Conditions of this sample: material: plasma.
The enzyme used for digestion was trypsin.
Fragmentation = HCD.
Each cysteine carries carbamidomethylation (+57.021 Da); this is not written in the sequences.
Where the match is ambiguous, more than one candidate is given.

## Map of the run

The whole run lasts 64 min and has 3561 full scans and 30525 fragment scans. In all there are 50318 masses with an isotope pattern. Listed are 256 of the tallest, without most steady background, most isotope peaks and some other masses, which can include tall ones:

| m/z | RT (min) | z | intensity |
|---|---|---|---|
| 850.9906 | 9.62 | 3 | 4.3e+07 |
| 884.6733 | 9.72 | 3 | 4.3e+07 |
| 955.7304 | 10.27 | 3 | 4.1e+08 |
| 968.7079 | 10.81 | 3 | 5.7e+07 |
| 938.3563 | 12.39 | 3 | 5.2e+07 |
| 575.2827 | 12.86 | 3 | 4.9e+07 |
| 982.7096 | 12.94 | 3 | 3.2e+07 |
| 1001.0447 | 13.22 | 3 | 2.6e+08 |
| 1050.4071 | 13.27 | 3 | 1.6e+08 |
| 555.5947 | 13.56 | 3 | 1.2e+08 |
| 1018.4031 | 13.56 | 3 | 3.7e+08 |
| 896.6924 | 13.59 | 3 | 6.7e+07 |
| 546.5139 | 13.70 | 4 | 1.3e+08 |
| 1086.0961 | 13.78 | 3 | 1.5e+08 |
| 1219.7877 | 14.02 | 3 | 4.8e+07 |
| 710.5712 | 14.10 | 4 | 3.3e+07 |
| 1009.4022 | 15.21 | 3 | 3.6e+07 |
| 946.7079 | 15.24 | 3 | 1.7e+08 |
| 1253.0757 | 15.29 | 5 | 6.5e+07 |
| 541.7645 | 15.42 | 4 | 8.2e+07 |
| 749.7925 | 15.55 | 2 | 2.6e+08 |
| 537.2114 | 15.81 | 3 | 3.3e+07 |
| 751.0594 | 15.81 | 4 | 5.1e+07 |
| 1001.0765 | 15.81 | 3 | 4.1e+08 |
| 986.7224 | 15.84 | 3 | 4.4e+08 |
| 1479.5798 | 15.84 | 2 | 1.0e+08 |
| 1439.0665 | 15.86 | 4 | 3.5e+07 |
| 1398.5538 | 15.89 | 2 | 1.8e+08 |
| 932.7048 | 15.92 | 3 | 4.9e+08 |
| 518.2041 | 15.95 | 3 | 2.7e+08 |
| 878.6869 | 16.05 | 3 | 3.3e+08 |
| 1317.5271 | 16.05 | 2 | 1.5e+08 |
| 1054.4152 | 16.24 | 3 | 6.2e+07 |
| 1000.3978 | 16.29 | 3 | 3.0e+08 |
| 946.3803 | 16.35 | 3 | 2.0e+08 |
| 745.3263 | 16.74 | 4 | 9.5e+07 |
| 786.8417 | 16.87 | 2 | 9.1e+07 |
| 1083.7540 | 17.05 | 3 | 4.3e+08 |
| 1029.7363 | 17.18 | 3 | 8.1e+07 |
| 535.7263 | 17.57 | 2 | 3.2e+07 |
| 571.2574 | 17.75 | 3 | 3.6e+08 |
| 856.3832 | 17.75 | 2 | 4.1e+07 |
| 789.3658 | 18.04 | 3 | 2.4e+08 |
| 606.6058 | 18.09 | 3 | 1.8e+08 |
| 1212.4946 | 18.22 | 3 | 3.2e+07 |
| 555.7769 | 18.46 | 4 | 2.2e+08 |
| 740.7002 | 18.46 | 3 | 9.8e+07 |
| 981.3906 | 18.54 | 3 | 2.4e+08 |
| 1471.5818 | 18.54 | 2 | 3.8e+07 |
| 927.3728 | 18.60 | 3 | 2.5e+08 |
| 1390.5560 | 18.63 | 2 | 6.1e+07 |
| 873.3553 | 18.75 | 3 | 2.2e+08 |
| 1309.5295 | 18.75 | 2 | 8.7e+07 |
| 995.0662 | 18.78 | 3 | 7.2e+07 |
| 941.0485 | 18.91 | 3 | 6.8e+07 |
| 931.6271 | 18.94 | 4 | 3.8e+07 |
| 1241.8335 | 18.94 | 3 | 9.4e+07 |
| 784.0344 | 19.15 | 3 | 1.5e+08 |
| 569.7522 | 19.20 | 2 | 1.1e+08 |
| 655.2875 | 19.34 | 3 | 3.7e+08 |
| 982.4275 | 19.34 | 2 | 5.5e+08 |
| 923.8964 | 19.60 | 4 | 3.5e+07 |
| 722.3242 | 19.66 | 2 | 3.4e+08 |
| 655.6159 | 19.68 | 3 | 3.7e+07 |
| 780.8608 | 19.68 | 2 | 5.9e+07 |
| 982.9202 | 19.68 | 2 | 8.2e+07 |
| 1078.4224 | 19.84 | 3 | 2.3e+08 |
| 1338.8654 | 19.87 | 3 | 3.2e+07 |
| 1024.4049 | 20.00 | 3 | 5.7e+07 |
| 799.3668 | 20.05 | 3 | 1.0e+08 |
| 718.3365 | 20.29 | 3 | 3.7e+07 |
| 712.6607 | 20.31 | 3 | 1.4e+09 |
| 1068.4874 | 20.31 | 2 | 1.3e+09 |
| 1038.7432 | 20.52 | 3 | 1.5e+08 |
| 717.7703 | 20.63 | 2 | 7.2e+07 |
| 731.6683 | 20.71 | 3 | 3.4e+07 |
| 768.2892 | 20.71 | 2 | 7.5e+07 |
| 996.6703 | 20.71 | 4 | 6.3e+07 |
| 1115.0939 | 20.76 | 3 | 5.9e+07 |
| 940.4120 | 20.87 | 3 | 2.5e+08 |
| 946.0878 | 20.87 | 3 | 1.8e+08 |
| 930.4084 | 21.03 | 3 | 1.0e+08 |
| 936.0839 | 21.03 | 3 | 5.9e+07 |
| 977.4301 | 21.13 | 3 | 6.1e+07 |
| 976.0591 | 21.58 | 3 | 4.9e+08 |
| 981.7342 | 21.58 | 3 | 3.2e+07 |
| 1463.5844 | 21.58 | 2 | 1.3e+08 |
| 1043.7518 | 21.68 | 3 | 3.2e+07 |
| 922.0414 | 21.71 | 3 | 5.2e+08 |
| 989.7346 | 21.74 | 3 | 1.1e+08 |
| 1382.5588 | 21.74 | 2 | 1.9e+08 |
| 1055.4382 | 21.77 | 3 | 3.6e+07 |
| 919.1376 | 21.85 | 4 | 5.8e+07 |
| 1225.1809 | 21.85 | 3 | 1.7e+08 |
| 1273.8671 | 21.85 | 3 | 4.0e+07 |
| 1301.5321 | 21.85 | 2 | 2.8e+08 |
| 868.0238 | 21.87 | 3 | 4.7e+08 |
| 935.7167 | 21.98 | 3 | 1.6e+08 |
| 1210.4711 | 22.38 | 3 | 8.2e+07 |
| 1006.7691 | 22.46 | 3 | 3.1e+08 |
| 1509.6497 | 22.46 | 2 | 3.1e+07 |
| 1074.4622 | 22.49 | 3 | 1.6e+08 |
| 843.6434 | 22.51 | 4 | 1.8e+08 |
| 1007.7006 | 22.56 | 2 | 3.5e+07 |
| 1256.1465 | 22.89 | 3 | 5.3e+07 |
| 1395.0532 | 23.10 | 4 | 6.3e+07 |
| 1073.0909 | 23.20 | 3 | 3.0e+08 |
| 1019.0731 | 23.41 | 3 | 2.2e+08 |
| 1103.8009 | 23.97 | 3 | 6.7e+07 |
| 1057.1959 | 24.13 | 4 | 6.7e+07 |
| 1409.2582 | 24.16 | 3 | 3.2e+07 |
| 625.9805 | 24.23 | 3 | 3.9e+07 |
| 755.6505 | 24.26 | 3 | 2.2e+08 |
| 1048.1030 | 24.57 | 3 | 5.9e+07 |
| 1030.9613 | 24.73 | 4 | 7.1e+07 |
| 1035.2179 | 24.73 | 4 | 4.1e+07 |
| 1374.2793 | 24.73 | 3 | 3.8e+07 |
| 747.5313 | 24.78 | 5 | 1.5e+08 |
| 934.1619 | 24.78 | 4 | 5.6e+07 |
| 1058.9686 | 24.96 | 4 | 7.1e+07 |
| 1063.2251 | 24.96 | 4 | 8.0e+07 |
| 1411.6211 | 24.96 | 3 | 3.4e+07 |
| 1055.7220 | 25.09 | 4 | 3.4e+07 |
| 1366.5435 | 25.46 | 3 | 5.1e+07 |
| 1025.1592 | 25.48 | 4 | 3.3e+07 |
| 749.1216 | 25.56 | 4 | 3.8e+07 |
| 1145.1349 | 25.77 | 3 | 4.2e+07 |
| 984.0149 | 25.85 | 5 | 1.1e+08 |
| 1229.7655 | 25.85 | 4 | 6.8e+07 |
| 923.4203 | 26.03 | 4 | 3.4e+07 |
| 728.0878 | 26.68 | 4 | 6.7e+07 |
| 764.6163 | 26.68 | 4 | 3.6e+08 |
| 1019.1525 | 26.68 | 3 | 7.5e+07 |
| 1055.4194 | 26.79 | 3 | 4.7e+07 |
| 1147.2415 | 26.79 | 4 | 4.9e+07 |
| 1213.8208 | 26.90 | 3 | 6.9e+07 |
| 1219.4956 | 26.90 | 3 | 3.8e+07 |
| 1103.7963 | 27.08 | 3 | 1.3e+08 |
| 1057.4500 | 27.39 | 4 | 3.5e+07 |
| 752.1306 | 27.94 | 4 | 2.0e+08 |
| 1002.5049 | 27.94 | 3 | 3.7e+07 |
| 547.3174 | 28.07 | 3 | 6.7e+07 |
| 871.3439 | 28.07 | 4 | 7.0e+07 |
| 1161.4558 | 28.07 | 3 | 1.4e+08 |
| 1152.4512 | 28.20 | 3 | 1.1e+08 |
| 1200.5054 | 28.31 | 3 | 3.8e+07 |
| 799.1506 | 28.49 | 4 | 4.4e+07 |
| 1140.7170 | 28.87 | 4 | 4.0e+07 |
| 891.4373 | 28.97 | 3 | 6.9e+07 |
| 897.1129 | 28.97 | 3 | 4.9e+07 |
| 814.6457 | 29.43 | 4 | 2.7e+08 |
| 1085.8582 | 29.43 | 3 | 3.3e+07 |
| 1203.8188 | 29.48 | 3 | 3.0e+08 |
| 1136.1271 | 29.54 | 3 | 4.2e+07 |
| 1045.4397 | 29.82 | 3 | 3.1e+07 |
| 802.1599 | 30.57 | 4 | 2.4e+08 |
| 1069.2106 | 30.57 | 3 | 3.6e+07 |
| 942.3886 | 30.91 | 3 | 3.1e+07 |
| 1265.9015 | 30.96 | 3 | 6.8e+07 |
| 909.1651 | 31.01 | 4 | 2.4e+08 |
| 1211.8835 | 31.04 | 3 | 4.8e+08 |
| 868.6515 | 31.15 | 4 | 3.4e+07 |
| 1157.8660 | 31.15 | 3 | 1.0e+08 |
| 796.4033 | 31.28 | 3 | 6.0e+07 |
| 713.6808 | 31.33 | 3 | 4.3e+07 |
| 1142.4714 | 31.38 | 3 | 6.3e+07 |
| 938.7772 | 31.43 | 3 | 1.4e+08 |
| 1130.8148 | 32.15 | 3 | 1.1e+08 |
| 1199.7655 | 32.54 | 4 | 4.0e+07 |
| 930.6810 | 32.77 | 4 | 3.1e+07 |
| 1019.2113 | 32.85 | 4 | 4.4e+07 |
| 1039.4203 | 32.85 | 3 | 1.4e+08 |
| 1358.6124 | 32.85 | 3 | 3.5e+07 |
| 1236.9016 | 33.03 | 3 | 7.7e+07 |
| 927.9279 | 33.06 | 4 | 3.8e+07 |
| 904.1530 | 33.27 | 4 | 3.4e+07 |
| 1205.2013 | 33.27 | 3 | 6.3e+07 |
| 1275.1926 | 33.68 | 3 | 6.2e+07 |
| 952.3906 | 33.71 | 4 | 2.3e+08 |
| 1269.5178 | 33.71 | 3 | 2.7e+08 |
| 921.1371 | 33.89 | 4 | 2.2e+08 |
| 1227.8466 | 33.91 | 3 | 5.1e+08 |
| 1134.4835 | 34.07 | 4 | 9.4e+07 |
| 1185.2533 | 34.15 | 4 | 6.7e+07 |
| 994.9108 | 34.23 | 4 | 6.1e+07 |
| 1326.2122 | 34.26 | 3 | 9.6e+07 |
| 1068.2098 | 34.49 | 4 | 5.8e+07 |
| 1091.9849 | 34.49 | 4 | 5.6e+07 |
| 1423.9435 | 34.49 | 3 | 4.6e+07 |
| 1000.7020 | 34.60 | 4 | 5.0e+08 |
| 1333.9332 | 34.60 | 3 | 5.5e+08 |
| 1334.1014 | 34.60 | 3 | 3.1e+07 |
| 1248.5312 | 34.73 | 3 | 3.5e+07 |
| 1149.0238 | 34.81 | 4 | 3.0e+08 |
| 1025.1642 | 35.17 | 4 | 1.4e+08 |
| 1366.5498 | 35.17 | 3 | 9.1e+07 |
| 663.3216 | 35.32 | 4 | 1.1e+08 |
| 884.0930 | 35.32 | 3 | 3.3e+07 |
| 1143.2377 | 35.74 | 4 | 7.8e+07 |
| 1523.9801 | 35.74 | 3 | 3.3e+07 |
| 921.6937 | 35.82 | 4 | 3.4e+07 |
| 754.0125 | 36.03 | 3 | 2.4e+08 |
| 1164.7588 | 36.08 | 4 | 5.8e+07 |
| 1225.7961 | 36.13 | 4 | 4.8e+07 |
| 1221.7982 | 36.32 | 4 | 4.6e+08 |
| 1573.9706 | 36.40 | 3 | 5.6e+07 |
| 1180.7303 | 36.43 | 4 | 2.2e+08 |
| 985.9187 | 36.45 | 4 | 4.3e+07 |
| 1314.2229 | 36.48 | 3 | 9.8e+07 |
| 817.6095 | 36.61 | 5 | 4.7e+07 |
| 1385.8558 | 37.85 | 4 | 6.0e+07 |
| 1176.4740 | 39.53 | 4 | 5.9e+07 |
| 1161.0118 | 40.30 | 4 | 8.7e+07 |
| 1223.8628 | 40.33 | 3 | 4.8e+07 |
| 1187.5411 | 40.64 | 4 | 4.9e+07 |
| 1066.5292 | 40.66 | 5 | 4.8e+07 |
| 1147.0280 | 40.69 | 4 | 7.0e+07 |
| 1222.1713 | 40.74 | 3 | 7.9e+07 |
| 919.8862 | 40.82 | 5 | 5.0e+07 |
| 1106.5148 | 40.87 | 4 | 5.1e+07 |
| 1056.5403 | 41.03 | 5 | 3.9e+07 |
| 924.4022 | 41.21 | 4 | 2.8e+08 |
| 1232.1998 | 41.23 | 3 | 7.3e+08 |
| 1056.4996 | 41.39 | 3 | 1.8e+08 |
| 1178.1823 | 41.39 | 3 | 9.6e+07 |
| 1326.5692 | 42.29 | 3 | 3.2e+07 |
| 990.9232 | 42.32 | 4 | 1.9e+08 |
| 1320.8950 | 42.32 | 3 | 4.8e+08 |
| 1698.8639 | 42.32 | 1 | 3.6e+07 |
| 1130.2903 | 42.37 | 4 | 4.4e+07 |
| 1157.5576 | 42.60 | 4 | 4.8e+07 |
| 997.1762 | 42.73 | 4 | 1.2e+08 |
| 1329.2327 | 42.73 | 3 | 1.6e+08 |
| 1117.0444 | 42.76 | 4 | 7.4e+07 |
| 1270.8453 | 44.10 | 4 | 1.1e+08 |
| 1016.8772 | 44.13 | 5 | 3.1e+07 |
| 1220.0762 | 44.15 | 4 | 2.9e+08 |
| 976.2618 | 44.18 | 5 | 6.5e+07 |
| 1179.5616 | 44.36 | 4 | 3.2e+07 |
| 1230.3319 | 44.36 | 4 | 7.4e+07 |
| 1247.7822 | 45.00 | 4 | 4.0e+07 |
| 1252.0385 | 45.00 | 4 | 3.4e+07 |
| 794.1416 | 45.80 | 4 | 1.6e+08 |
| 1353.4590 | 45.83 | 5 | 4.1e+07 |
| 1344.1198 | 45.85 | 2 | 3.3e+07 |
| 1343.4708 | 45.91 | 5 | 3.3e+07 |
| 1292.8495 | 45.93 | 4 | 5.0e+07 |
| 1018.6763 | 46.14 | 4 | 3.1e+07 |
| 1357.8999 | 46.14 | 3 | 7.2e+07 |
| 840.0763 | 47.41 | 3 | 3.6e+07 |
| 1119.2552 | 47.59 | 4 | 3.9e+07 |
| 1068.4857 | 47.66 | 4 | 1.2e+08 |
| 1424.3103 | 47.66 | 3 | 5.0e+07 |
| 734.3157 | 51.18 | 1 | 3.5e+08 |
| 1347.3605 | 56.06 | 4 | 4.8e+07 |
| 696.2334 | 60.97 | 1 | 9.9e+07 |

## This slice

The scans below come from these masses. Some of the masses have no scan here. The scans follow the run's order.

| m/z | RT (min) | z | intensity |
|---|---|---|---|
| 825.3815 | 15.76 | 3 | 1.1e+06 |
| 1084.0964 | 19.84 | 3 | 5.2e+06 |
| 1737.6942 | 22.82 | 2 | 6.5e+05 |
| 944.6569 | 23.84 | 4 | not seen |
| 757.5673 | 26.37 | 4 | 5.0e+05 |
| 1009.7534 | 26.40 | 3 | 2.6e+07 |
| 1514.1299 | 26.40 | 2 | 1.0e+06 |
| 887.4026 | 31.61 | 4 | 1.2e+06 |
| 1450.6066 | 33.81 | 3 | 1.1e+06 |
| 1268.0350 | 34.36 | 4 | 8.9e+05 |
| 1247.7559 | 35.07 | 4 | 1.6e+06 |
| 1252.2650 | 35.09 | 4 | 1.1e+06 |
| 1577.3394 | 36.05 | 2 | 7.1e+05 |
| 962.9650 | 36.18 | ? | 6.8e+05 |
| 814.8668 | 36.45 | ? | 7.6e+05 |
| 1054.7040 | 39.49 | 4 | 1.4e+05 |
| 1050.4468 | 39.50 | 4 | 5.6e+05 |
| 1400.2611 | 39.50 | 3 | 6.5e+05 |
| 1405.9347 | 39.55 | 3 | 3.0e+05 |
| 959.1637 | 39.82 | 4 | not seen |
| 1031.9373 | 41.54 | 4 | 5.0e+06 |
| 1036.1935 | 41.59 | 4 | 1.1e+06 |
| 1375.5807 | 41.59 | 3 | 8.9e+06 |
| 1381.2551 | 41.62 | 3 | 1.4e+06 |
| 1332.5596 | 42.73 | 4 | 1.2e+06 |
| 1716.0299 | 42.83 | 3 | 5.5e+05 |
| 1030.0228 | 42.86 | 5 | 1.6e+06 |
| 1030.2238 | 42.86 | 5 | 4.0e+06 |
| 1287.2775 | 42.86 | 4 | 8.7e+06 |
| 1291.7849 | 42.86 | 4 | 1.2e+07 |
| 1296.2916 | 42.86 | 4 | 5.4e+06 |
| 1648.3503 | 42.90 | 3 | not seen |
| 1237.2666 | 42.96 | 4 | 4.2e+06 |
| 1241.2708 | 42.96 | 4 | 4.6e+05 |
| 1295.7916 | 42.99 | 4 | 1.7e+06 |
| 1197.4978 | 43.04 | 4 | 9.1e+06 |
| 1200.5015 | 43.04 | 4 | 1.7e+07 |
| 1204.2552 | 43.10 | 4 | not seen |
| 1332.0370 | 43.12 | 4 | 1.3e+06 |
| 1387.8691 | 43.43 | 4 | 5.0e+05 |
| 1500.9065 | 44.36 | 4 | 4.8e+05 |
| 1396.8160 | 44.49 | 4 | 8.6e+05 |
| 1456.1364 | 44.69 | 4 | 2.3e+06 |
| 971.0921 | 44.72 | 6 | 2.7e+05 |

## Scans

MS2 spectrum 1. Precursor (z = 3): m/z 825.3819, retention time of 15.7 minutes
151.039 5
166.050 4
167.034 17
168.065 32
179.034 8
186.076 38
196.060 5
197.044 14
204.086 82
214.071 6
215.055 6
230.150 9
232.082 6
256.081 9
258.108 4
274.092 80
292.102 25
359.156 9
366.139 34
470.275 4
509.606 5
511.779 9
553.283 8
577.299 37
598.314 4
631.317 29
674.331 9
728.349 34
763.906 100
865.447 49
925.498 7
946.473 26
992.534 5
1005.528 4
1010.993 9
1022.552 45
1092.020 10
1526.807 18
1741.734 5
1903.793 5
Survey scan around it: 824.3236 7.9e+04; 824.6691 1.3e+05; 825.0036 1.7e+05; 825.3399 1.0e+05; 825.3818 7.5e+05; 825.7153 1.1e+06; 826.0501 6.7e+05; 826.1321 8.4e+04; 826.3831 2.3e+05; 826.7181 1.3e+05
First choice: unknown

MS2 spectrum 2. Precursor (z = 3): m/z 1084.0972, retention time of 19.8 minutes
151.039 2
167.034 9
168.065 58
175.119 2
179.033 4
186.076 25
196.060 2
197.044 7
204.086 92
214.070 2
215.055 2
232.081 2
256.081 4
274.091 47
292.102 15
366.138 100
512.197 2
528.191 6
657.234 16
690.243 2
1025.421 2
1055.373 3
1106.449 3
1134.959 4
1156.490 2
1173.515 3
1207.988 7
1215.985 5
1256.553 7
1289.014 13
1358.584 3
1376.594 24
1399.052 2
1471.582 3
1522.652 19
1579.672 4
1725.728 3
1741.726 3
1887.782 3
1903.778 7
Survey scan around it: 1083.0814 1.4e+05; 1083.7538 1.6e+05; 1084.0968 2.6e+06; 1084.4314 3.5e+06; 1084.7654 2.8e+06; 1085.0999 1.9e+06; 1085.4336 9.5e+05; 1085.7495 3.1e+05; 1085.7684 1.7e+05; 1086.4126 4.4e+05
First choice: not identified

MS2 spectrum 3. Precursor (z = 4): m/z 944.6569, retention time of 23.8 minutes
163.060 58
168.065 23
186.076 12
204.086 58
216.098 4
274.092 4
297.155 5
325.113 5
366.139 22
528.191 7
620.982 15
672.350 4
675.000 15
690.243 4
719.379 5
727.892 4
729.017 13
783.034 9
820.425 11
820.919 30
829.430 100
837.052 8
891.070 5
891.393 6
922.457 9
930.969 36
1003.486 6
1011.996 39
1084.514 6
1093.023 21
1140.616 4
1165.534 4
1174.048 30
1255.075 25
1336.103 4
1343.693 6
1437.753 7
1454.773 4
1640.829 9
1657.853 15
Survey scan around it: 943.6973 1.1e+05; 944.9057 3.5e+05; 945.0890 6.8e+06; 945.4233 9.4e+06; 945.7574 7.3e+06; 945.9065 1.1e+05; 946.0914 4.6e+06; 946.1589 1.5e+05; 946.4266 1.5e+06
First choice: not identified

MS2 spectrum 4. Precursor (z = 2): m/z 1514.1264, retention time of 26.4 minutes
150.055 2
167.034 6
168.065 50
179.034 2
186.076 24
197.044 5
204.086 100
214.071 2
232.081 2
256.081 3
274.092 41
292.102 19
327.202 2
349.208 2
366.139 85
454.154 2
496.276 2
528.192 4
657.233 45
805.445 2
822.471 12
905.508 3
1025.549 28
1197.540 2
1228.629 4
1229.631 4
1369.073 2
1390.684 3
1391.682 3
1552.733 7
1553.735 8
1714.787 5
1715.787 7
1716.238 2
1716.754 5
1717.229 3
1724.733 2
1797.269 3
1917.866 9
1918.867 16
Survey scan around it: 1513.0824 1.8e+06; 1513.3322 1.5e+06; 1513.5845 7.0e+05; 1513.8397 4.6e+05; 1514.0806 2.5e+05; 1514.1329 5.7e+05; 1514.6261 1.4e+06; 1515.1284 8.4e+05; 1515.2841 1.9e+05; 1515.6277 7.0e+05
First choice: VLN[+2204.7724]FTTK - strong, 90%
Peak identities:
168.065 HexNAc-2H2O oxonium
186.076 HexNAc-H2O oxonium
204.086 HexNAc oxonium
274.092 NeuAc-H2O oxonium
292.102 NeuAc oxonium
327.202 b3
349.208 y3
366.139 HexHexNAc oxonium
496.276 y4
528.192 Hex2HexNAc oxonium
657.233 HexHexNAcNeuAc oxonium
822.471 Y0
1025.549 Y1
1228.629 Y2
1229.631 Y2+i
1390.684 Y3
1391.682 Y3+i
1552.733 Y4
1553.735 Y4+i
1714.787 Y5
1715.787 Y5+i

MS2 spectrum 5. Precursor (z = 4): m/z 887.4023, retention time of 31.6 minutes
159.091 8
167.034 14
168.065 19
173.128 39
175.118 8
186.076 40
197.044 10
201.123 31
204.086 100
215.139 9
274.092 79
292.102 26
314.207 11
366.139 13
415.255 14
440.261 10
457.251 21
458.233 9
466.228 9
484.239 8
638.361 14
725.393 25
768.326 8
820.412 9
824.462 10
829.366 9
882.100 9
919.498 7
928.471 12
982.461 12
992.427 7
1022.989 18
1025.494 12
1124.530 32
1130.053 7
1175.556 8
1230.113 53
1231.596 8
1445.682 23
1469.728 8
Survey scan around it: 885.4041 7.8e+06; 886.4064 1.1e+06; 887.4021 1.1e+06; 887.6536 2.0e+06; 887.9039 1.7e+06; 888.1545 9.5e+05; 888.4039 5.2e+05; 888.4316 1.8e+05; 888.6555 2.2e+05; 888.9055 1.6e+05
First choice: NLM[+15.9949]AMAQETGDNLY[+79.9663]WGSVTGSQSNAVSPTPAPR - weak, 45%
Peak identities:
159.091 Imm-W
175.118 y1
440.261 y4
638.361 y6
725.393 y7
824.462 y8
1469.728 y15

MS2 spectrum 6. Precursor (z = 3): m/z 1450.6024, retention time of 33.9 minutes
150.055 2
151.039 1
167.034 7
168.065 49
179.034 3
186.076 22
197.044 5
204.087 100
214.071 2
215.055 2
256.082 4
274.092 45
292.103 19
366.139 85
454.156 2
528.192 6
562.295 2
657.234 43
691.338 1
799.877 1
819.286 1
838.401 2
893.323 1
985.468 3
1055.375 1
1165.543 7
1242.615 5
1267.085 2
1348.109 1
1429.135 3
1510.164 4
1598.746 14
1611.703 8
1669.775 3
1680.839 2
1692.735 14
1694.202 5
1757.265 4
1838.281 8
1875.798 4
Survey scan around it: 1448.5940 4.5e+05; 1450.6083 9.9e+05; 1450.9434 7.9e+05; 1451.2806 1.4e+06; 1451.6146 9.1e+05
First choice: ENLTAPGSDSAVFFEQGTTR plus an N-glycan near 2223 Da; its composition is open - strong, 90%
Peak identities:
168.065 HexNAc-2H2O oxonium
186.076 HexNAc-H2O oxonium
204.087 HexNAc oxonium
366.139 HexHexNAc oxonium
528.192 Hex2HexNAc oxonium
562.295 y5
691.338 y6
799.877 y15^2
838.401 y7
985.468 y8
1165.543 Y1^2
1242.615 y11
1267.085 Y2^2
1348.109 Y3^2
1429.135 Y4^2
1510.164 Y5^2
1598.746 y15
1669.775 y16

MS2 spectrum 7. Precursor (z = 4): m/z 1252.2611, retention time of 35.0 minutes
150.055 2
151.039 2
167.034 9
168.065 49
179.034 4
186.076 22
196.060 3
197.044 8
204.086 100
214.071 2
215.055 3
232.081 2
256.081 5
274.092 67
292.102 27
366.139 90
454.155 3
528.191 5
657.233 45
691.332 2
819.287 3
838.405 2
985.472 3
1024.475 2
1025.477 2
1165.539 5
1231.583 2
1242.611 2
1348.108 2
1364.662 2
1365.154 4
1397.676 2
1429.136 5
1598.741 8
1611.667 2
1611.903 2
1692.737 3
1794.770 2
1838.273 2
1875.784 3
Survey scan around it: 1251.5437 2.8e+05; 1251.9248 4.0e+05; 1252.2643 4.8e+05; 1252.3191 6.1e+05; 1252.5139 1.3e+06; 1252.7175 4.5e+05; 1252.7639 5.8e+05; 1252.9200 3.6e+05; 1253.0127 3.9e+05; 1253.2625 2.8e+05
First choice: ENLTAPGSDSAVFFEQGTTR, glycosylated (about 2879 Da of glycan, composition uncertain) - strong, 90%
Peak identities:
168.065 HexNAc-2H2O oxonium
186.076 HexNAc-H2O oxonium
204.086 HexNAc oxonium
274.092 NeuAc-H2O oxonium
292.102 NeuAc oxonium
366.139 HexHexNAc oxonium
528.191 Hex2HexNAc oxonium
657.233 HexHexNAcNeuAc oxonium
691.332 y6
838.405 y7
985.472 y8
1165.539 Y1^2
1242.611 y11
1348.108 Y3^2
1429.136 Y4^2
1598.741 y15

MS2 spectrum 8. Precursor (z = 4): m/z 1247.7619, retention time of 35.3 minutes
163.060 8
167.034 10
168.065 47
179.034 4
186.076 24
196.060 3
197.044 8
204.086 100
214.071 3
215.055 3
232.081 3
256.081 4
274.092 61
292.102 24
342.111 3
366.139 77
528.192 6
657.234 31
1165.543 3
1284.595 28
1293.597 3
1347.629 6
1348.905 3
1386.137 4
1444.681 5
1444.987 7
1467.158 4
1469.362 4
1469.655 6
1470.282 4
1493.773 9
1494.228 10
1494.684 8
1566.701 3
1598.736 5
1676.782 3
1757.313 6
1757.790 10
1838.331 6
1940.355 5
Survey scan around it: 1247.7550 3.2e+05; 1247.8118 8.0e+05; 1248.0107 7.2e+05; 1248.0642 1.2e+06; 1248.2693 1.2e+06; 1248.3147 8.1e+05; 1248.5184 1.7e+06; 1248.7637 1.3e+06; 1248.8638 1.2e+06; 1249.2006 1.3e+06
First choice: no peptide assigned

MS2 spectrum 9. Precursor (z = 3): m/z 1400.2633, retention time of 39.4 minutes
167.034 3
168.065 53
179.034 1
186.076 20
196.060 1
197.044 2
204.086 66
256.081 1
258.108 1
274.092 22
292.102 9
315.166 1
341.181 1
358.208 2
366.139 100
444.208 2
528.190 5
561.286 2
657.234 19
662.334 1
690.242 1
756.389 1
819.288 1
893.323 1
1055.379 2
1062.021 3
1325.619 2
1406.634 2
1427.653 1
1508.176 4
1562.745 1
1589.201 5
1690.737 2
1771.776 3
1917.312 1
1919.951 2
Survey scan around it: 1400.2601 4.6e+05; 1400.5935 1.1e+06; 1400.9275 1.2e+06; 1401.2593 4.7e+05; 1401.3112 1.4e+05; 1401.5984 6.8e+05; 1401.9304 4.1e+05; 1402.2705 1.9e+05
First choice: SVQEIQATFFYFTPN[+2278.8092]K - strong, 90%
Peak identities:
168.065 HexNAc-2H2O oxonium
186.076 HexNAc-H2O oxonium
204.086 HexNAc oxonium
258.108 internal QE
274.092 NeuAc-H2O oxonium
292.102 NeuAc oxonium
315.166 b3
341.181 y3-17
358.208 y3
366.139 HexHexNAc oxonium
444.208 b4
528.190 Hex2HexNAc oxonium
657.234 HexHexNAcNeuAc oxonium
756.389 b7
1062.021 Y1^2
1325.619 Y4^2
1406.634 Y5^2
1562.745 b13
1919.951 Y0

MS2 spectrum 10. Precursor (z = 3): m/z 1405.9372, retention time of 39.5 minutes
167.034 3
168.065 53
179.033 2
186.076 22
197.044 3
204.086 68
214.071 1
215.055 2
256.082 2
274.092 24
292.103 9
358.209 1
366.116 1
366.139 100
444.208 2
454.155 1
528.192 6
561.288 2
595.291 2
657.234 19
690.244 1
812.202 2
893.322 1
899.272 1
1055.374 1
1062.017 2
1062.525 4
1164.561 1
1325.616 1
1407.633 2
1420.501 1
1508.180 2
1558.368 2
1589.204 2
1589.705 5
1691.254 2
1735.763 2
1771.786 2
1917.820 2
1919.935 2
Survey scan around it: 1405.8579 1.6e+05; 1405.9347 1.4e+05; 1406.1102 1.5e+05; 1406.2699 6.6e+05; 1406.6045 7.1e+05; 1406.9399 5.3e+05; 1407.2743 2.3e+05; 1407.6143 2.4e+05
First choice: SVQEIQATFFYFTPNK with an N-glycan of about 2296 Da, composition not settled - strong, 90%
Peak identities:
168.065 HexNAc-2H2O oxonium
186.076 HexNAc-H2O oxonium
204.086 HexNAc oxonium
358.209 y3
366.139 HexHexNAc oxonium
444.208 b4
528.192 Hex2HexNAc oxonium
1062.017 Y1^2
1062.525 Y1^2+i
1164.561 y9
1325.616 Y4^2
1919.935 Y0

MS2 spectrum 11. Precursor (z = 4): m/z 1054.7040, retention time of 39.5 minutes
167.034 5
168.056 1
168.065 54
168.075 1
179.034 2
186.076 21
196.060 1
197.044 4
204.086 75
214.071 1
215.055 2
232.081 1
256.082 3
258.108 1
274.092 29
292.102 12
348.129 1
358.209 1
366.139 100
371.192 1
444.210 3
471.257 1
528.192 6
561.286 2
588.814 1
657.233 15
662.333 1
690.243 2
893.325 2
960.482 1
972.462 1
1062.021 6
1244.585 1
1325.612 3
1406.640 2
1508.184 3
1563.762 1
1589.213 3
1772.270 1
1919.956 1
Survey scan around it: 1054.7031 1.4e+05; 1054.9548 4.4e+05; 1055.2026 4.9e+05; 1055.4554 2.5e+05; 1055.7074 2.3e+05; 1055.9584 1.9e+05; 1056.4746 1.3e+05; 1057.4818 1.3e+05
First choice: no confident match

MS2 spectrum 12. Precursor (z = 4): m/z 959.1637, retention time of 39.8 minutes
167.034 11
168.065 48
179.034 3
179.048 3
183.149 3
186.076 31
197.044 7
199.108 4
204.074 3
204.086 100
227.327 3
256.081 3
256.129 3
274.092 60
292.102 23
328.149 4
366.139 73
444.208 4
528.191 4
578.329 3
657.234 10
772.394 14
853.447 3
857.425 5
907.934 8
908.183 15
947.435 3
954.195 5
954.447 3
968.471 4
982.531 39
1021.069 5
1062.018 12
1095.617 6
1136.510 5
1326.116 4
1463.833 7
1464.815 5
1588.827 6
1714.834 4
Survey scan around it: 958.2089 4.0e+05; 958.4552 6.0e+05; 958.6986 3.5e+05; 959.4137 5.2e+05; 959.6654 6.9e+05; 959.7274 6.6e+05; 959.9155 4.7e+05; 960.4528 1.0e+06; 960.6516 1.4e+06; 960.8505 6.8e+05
First choice: none found

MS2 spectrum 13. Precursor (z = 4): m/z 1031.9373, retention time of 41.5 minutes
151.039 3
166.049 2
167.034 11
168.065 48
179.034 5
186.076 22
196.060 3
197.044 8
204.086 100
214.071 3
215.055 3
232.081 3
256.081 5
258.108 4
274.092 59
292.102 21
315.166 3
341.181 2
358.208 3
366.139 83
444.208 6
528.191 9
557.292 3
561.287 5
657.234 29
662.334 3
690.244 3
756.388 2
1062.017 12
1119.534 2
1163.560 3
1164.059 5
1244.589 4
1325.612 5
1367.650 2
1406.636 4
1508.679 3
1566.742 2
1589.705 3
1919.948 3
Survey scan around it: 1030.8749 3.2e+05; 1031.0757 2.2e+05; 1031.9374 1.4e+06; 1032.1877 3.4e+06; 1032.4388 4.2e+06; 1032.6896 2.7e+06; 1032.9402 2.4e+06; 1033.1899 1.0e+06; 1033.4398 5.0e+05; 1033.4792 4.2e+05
First choice: SVQEIQATFFYFTPN[+2204.7724]K - strong, 90%
Peak identities:
168.065 HexNAc-2H2O oxonium
186.076 HexNAc-H2O oxonium
204.086 HexNAc oxonium
258.108 internal QE
274.092 NeuAc-H2O oxonium
292.102 NeuAc oxonium
315.166 b3
341.181 y3-17
358.208 y3
366.139 HexHexNAc oxonium
444.208 b4
528.191 Hex2HexNAc oxonium
557.292 b5
657.234 HexHexNAcNeuAc oxonium
756.388 b7
1062.017 Y1^2
1163.560 Y2^2
1164.059 Y2^2+i
1244.589 Y3^2
1325.612 Y4^2
1406.636 Y5^2
1919.948 Y0

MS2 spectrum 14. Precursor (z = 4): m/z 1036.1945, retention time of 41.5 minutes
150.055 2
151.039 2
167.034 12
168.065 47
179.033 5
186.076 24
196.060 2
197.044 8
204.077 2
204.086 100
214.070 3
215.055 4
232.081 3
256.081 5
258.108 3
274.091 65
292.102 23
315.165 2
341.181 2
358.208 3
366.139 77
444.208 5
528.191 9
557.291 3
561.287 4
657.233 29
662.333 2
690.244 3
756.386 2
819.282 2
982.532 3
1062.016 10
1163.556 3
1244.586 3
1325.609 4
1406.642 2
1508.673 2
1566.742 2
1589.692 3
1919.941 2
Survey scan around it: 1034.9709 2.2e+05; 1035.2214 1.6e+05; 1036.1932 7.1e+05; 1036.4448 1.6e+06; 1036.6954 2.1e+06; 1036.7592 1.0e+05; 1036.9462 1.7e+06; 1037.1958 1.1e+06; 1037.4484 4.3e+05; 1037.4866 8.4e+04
First choice: SVQEIQATFFYFTPNK plus an N-glycan near 2222 Da; its composition is open - strong, 90%
Peak identities:
168.065 HexNAc-2H2O oxonium
186.076 HexNAc-H2O oxonium
204.086 HexNAc oxonium
258.108 internal QE
274.091 NeuAc-H2O oxonium
292.102 NeuAc oxonium
315.165 b3
341.181 y3-17
358.208 y3
366.139 HexHexNAc oxonium
444.208 b4
528.191 Hex2HexNAc oxonium
557.291 b5
657.233 HexHexNAcNeuAc oxonium
756.386 b7
1062.016 Y1^2
1163.556 Y2^2
1244.586 Y3^2
1325.609 Y4^2
1406.642 Y5^2
1919.941 Y0

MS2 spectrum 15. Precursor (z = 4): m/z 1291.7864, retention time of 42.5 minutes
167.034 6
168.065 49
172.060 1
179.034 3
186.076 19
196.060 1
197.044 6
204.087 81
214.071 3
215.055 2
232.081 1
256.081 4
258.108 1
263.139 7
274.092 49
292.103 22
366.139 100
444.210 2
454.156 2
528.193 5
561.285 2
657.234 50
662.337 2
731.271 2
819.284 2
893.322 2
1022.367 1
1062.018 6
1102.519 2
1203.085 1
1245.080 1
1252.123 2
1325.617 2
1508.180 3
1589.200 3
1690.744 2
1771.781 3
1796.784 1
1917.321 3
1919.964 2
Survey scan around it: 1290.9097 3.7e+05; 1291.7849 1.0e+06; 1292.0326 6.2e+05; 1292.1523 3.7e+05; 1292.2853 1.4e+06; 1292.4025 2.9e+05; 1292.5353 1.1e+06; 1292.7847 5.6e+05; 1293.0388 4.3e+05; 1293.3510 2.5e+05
First choice: none found

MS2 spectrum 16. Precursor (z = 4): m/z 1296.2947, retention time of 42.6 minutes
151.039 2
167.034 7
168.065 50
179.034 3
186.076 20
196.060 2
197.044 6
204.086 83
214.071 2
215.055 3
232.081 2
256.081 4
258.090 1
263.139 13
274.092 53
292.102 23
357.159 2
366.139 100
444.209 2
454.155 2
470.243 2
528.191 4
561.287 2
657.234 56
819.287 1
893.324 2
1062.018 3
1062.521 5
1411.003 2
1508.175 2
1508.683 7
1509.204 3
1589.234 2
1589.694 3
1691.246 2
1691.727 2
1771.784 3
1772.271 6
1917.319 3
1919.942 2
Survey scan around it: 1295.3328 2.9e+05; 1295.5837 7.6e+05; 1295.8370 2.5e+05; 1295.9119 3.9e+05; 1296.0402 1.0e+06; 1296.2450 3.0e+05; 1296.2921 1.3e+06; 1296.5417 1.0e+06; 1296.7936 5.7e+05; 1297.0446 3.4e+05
First choice: unidentified

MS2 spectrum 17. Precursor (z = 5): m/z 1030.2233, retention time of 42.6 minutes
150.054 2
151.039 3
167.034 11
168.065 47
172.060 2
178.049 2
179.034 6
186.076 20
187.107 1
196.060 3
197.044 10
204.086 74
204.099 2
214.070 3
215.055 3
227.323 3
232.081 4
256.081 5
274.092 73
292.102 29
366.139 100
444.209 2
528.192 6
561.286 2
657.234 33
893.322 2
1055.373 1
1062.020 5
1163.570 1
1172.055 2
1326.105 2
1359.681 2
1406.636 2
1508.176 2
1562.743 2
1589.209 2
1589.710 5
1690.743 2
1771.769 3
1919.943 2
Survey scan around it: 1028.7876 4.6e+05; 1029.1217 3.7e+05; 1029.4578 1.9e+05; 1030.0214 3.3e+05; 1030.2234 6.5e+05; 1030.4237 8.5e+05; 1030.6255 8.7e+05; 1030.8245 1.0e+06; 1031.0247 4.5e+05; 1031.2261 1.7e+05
First choice: SVQEIQATFFYFTPN[+3226.1323]K picked at isotope +1 - strong, 90%
Peak identities:
168.065 HexNAc-2H2O oxonium
186.076 HexNAc-H2O oxonium
187.107 b2
204.086 HexNAc oxonium
274.092 NeuAc-H2O oxonium
292.102 NeuAc oxonium
366.139 HexHexNAc oxonium
444.209 b4
528.192 Hex2HexNAc oxonium
657.234 HexHexNAcNeuAc oxonium
1062.020 Y1^2
1163.570 Y2^2
1406.636 Y5^2
1562.743 b13
1919.943 Y0

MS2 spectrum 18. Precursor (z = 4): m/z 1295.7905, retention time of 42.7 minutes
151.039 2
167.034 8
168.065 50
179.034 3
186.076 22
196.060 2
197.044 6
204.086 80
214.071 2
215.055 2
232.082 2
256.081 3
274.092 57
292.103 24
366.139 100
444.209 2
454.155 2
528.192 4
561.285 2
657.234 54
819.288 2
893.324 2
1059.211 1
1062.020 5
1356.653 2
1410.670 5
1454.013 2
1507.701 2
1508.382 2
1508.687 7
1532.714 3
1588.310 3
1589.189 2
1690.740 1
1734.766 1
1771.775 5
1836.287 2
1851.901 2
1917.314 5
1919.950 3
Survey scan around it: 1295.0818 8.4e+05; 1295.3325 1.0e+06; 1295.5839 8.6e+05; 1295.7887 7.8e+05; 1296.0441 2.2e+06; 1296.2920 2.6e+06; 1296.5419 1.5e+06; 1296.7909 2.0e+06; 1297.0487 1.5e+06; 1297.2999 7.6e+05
First choice: unassigned

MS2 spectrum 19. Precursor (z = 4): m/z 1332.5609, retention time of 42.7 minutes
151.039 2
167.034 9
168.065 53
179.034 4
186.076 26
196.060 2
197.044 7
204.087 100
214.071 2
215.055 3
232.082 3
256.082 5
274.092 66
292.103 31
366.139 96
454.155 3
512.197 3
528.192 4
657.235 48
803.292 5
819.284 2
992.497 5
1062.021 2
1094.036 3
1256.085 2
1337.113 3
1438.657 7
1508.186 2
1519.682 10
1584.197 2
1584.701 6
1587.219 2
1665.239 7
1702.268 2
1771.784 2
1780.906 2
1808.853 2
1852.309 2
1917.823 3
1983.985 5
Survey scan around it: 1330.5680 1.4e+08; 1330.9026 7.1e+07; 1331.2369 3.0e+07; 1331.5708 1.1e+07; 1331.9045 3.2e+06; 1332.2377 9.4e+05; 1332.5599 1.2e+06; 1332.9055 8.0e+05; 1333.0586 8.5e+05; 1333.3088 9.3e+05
First choice: no peptide assigned

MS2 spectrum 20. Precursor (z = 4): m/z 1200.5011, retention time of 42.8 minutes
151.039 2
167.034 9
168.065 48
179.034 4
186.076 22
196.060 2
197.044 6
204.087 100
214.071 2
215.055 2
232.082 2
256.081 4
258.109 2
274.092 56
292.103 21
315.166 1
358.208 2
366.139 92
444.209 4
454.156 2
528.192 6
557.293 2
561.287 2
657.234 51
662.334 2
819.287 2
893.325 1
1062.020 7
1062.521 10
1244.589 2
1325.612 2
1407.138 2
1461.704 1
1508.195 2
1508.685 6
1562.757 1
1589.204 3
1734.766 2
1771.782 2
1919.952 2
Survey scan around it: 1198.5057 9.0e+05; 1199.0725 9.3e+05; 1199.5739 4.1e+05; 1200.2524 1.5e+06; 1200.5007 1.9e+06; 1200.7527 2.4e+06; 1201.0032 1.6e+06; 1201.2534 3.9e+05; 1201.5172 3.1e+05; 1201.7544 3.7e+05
First choice: SVQEIQATFFYFTPNK, glycosylated (about 2879 Da of glycan, composition uncertain) - strong, 90%
Peak identities:
168.065 HexNAc-2H2O oxonium
186.076 HexNAc-H2O oxonium
204.087 HexNAc oxonium
258.109 internal QE
274.092 NeuAc-H2O oxonium
292.103 NeuAc oxonium
315.166 b3
358.208 y3
366.139 HexHexNAc oxonium
444.209 b4
528.192 Hex2HexNAc oxonium
557.293 b5
657.234 HexHexNAcNeuAc oxonium
1062.020 Y1^2
1062.521 Y1^2+i
1244.589 Y3^2
1325.612 Y4^2
1461.704 b12
1562.757 b13
1919.952 Y0

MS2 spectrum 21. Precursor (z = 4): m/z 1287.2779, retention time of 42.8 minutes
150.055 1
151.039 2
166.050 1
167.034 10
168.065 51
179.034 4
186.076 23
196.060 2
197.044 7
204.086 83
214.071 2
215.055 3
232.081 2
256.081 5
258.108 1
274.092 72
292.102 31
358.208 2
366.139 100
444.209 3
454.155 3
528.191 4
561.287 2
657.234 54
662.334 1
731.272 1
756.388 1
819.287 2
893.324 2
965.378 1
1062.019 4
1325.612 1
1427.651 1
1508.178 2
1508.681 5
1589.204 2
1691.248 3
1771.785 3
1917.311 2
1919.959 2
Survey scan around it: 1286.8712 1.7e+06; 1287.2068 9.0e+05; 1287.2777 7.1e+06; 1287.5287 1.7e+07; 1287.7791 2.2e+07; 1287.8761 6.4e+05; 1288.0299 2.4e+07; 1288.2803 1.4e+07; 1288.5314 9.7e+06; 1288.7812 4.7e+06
First choice: SVQEIQATFFYFTPN[+3226.1323]K - strong, 90%
Peak identities:
168.065 HexNAc-2H2O oxonium
186.076 HexNAc-H2O oxonium
204.086 HexNAc oxonium
258.108 internal QE
274.092 NeuAc-H2O oxonium
292.102 NeuAc oxonium
358.208 y3
366.139 HexHexNAc oxonium
444.209 b4
528.191 Hex2HexNAc oxonium
657.234 HexHexNAcNeuAc oxonium
756.388 b7
1062.019 Y1^2
1325.612 Y4^2
1919.959 Y0

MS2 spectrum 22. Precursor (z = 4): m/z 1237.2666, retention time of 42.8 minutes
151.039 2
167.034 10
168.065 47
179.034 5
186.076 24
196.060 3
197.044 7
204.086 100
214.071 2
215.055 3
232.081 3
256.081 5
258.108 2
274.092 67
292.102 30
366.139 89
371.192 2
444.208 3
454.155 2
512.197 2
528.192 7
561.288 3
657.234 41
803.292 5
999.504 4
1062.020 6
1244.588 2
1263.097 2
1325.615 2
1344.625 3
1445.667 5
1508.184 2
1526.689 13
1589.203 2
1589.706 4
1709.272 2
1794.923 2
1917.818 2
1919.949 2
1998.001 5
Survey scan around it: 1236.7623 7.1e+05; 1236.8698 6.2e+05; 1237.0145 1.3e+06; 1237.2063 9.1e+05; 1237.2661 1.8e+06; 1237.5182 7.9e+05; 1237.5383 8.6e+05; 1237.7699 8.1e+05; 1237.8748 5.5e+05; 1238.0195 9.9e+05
First choice: unassigned

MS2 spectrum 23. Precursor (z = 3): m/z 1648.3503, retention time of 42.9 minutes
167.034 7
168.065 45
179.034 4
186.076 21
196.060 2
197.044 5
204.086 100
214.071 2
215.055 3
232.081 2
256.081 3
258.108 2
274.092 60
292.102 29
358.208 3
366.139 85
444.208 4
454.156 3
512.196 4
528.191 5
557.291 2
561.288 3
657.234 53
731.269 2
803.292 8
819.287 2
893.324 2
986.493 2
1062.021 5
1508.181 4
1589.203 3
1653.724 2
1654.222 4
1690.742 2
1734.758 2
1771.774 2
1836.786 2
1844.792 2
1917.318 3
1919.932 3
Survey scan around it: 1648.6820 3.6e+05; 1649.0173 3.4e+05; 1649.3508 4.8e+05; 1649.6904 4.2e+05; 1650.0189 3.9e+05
First choice: SVQEIQATFFYFTPNK plus an N-glycan near 3023 Da; its composition is open - strong, 90%
Peak identities:
168.065 HexNAc-2H2O oxonium
186.076 HexNAc-H2O oxonium
204.086 HexNAc oxonium
258.108 internal QE
274.092 NeuAc-H2O oxonium
292.102 NeuAc oxonium
358.208 y3
366.139 HexHexNAc oxonium
444.208 b4
528.191 Hex2HexNAc oxonium
557.291 b5
657.234 HexHexNAcNeuAc oxonium
986.493 b9-18
1062.021 Y1^2
1919.932 Y0

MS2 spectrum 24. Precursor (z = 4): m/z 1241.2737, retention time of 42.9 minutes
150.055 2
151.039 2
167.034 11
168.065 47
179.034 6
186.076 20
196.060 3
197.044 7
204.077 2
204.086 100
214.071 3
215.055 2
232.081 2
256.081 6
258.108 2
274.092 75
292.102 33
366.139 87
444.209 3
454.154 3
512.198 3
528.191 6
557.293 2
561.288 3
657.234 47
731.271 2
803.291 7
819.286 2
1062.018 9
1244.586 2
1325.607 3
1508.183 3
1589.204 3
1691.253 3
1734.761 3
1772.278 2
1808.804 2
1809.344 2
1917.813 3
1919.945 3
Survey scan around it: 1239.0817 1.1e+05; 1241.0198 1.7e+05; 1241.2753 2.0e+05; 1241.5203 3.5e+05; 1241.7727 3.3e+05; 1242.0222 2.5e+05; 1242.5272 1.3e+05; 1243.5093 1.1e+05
First choice: no peptide assigned

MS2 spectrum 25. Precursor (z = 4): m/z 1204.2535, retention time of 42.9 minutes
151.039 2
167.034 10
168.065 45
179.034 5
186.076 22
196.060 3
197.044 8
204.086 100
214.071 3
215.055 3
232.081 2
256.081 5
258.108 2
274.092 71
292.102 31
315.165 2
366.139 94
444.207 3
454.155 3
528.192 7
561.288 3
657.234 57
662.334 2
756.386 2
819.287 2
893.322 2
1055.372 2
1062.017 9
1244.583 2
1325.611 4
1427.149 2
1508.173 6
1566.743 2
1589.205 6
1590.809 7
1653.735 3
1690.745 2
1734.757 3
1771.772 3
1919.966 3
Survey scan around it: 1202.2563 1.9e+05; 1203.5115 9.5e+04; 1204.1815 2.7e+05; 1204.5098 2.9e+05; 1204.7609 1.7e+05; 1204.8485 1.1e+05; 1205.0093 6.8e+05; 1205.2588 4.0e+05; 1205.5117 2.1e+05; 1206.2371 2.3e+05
First choice: SVQEIQATFFYFTPN[+2894.0103]K - strong, 90%
Peak identities:
168.065 HexNAc-2H2O oxonium
186.076 HexNAc-H2O oxonium
204.086 HexNAc oxonium
258.108 internal QE
274.092 NeuAc-H2O oxonium
292.102 NeuAc oxonium
315.165 b3
366.139 HexHexNAc oxonium
444.207 b4
528.192 Hex2HexNAc oxonium
657.234 HexHexNAcNeuAc oxonium
756.386 b7
1062.017 Y1^2
1244.583 Y3^2
1325.611 Y4^2
1919.966 Y0

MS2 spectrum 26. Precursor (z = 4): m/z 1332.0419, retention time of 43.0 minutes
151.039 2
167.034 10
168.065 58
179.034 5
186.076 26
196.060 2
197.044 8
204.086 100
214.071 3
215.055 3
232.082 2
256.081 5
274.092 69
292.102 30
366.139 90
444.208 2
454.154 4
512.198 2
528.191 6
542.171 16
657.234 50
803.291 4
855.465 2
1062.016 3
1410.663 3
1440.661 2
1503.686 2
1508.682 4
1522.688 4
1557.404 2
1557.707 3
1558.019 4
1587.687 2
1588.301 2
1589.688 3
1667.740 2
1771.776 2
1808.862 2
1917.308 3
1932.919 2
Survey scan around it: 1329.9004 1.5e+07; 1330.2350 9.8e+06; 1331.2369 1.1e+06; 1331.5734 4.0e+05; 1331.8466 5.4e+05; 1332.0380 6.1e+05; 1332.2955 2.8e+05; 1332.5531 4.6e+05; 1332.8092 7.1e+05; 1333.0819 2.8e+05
First choice: unassigned

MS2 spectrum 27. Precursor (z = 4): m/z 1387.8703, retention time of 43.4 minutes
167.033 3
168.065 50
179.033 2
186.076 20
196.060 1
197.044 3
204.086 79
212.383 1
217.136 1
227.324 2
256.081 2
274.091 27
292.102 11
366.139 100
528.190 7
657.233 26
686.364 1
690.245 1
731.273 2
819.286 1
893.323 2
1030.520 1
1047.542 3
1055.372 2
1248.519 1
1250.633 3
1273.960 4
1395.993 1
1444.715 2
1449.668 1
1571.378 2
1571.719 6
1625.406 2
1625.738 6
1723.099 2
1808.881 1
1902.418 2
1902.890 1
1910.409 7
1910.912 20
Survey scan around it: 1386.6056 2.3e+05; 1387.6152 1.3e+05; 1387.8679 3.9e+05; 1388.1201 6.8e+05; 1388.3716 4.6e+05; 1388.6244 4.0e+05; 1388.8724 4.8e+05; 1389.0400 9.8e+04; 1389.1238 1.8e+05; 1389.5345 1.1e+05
First choice: unidentified

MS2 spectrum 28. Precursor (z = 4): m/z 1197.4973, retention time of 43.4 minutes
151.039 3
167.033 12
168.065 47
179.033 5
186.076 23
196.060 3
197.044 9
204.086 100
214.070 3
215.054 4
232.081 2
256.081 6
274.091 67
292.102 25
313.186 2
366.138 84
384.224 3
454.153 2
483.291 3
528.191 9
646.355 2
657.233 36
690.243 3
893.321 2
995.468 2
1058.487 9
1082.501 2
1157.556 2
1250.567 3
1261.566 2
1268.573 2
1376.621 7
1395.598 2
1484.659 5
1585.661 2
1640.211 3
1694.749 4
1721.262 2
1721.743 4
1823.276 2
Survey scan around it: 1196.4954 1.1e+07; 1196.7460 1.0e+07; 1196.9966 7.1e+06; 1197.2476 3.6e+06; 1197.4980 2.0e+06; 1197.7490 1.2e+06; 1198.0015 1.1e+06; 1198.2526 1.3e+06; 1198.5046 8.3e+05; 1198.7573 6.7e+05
First choice: ALQAVYSMMSWPDDVPPEGWN[+2237.7827]R - strong, 90%
Peak identities:
168.065 HexNAc-2H2O oxonium
186.076 HexNAc-H2O oxonium
204.086 HexNAc oxonium
274.091 NeuAc-H2O oxonium
292.102 NeuAc oxonium
313.186 b3
366.138 HexHexNAc oxonium
384.224 b4
483.291 b5
528.191 Hex2HexNAc oxonium
646.355 b6
657.233 HexHexNAcNeuAc oxonium
995.468 b9
1082.501 b10
1250.567 b11-18
1268.573 b11
1376.621 Y1^2
1640.211 Y4^2
1694.749 b15

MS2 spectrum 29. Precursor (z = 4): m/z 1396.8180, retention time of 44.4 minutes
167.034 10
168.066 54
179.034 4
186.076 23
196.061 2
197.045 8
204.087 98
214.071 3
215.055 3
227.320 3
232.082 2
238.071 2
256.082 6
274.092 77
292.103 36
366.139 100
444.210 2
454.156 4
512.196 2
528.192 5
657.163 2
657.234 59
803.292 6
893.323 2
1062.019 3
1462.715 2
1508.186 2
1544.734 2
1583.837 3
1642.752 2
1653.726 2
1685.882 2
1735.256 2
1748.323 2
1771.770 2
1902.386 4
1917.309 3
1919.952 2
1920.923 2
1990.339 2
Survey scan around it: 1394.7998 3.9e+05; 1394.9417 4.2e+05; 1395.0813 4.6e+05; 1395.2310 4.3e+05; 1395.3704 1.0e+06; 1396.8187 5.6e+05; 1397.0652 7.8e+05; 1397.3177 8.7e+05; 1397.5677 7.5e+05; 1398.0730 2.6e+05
First choice: none found

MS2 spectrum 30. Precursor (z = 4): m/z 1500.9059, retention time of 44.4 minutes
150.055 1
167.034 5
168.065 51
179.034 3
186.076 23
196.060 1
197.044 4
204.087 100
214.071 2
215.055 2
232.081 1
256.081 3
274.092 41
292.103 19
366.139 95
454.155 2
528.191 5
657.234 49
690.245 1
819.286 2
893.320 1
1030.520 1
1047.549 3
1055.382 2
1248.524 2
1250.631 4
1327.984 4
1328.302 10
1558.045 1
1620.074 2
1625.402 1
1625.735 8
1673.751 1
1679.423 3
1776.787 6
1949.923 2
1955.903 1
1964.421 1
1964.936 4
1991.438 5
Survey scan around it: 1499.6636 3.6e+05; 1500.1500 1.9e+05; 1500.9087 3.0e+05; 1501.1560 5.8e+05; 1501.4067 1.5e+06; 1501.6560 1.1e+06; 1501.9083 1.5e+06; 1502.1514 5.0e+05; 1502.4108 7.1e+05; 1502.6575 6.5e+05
First choice: unidentified

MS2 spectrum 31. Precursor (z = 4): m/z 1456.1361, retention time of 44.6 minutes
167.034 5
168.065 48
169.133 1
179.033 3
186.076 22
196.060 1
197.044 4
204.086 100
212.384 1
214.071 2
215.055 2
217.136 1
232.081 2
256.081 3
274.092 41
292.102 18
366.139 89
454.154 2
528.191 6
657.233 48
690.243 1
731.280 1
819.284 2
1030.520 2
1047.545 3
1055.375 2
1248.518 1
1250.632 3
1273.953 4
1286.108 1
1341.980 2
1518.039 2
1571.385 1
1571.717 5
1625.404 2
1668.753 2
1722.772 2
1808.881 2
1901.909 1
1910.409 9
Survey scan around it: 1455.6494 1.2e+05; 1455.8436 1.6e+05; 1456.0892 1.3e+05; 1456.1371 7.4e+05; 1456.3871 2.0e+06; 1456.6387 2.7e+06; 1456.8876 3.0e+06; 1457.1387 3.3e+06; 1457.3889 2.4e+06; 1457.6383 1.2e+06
First choice: none found

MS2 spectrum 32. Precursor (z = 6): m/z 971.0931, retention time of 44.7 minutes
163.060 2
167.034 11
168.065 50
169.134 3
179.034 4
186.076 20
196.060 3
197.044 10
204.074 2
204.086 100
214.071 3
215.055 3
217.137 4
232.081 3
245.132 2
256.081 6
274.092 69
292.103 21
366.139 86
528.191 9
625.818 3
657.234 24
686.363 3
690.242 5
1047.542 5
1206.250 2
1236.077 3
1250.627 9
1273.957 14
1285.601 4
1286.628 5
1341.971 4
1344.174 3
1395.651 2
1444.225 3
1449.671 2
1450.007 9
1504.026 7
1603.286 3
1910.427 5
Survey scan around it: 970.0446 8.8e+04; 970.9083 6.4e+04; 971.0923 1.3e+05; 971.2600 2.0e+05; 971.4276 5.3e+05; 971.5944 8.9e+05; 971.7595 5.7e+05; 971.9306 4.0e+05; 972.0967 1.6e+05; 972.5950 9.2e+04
First choice: unidentified

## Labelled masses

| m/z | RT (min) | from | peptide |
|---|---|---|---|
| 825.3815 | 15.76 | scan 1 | unlabelled |
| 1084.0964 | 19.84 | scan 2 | unlabelled |
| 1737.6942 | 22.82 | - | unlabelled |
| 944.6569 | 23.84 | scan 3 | unlabelled |
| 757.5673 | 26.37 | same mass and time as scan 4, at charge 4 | VLN[+2204.7724]FTTK |
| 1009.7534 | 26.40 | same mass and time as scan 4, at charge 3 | VLN[+2204.7724]FTTK |
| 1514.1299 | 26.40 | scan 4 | VLN[+2204.7724]FTTK |
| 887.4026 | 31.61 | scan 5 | NLM[+15.9949]AMAQETGDNLY[+79.9663]WGSVTGSQSNAVSPTPAPR (only a guess) |
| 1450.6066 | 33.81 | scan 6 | ENLTAPGSDSAVFFEQGTTR carrying about 2223 Da of N-glycan of unsettled composition |
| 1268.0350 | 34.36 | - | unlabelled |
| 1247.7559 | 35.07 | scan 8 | unlabelled |
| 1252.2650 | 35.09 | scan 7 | ENLTAPGSDSAVFFEQGTTR, glycosylated (about 2879 Da of glycan, composition uncertain) |
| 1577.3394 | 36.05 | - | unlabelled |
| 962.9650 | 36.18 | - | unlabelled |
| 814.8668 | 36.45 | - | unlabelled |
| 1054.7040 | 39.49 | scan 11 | unlabelled |
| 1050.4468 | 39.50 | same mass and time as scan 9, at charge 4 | SVQEIQATFFYFTPN[+2278.8092]K |
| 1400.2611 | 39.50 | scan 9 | SVQEIQATFFYFTPN[+2278.8092]K |
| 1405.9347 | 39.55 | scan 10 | SVQEIQATFFYFTPNK, glycosylated (about 2296 Da of glycan, composition uncertain) |
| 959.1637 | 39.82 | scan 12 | unlabelled |
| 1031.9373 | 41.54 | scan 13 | SVQEIQATFFYFTPN[+2204.7724]K |
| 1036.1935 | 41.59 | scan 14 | SVQEIQATFFYFTPNK plus an N-glycan near 2222 Da; its composition is open |
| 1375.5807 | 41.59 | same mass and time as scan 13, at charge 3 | SVQEIQATFFYFTPN[+2204.7724]K |
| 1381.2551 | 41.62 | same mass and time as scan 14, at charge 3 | SVQEIQATFFYFTPNK plus an N-glycan near 2222 Da; its composition is open |
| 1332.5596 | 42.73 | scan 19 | unlabelled |
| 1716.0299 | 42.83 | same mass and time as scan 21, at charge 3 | SVQEIQATFFYFTPN[+3226.1323]K |
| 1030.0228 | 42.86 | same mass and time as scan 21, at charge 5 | SVQEIQATFFYFTPN[+3226.1323]K |
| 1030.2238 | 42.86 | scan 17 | SVQEIQATFFYFTPN[+3226.1323]K picked at isotope +1 |
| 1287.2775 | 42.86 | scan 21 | SVQEIQATFFYFTPN[+3226.1323]K |
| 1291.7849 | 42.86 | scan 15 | unlabelled |
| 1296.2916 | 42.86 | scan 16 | unlabelled |
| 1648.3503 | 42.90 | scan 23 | SVQEIQATFFYFTPNK carrying about 3023 Da of N-glycan of unsettled composition |
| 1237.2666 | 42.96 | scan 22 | unlabelled |
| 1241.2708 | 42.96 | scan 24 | unlabelled |
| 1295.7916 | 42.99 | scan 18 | unlabelled |
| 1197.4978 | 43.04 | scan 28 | ALQAVYSMMSWPDDVPPEGWN[+2237.7827]R |
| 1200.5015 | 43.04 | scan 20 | SVQEIQATFFYFTPNK plus an N-glycan near 2879 Da; its composition is open |
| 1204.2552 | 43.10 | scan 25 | SVQEIQATFFYFTPN[+2894.0103]K |
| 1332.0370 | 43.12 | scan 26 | unlabelled |
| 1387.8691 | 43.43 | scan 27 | unlabelled |
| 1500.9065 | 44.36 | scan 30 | unlabelled |
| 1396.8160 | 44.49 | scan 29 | unlabelled |
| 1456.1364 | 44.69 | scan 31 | unlabelled |
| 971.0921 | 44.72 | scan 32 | unlabelled |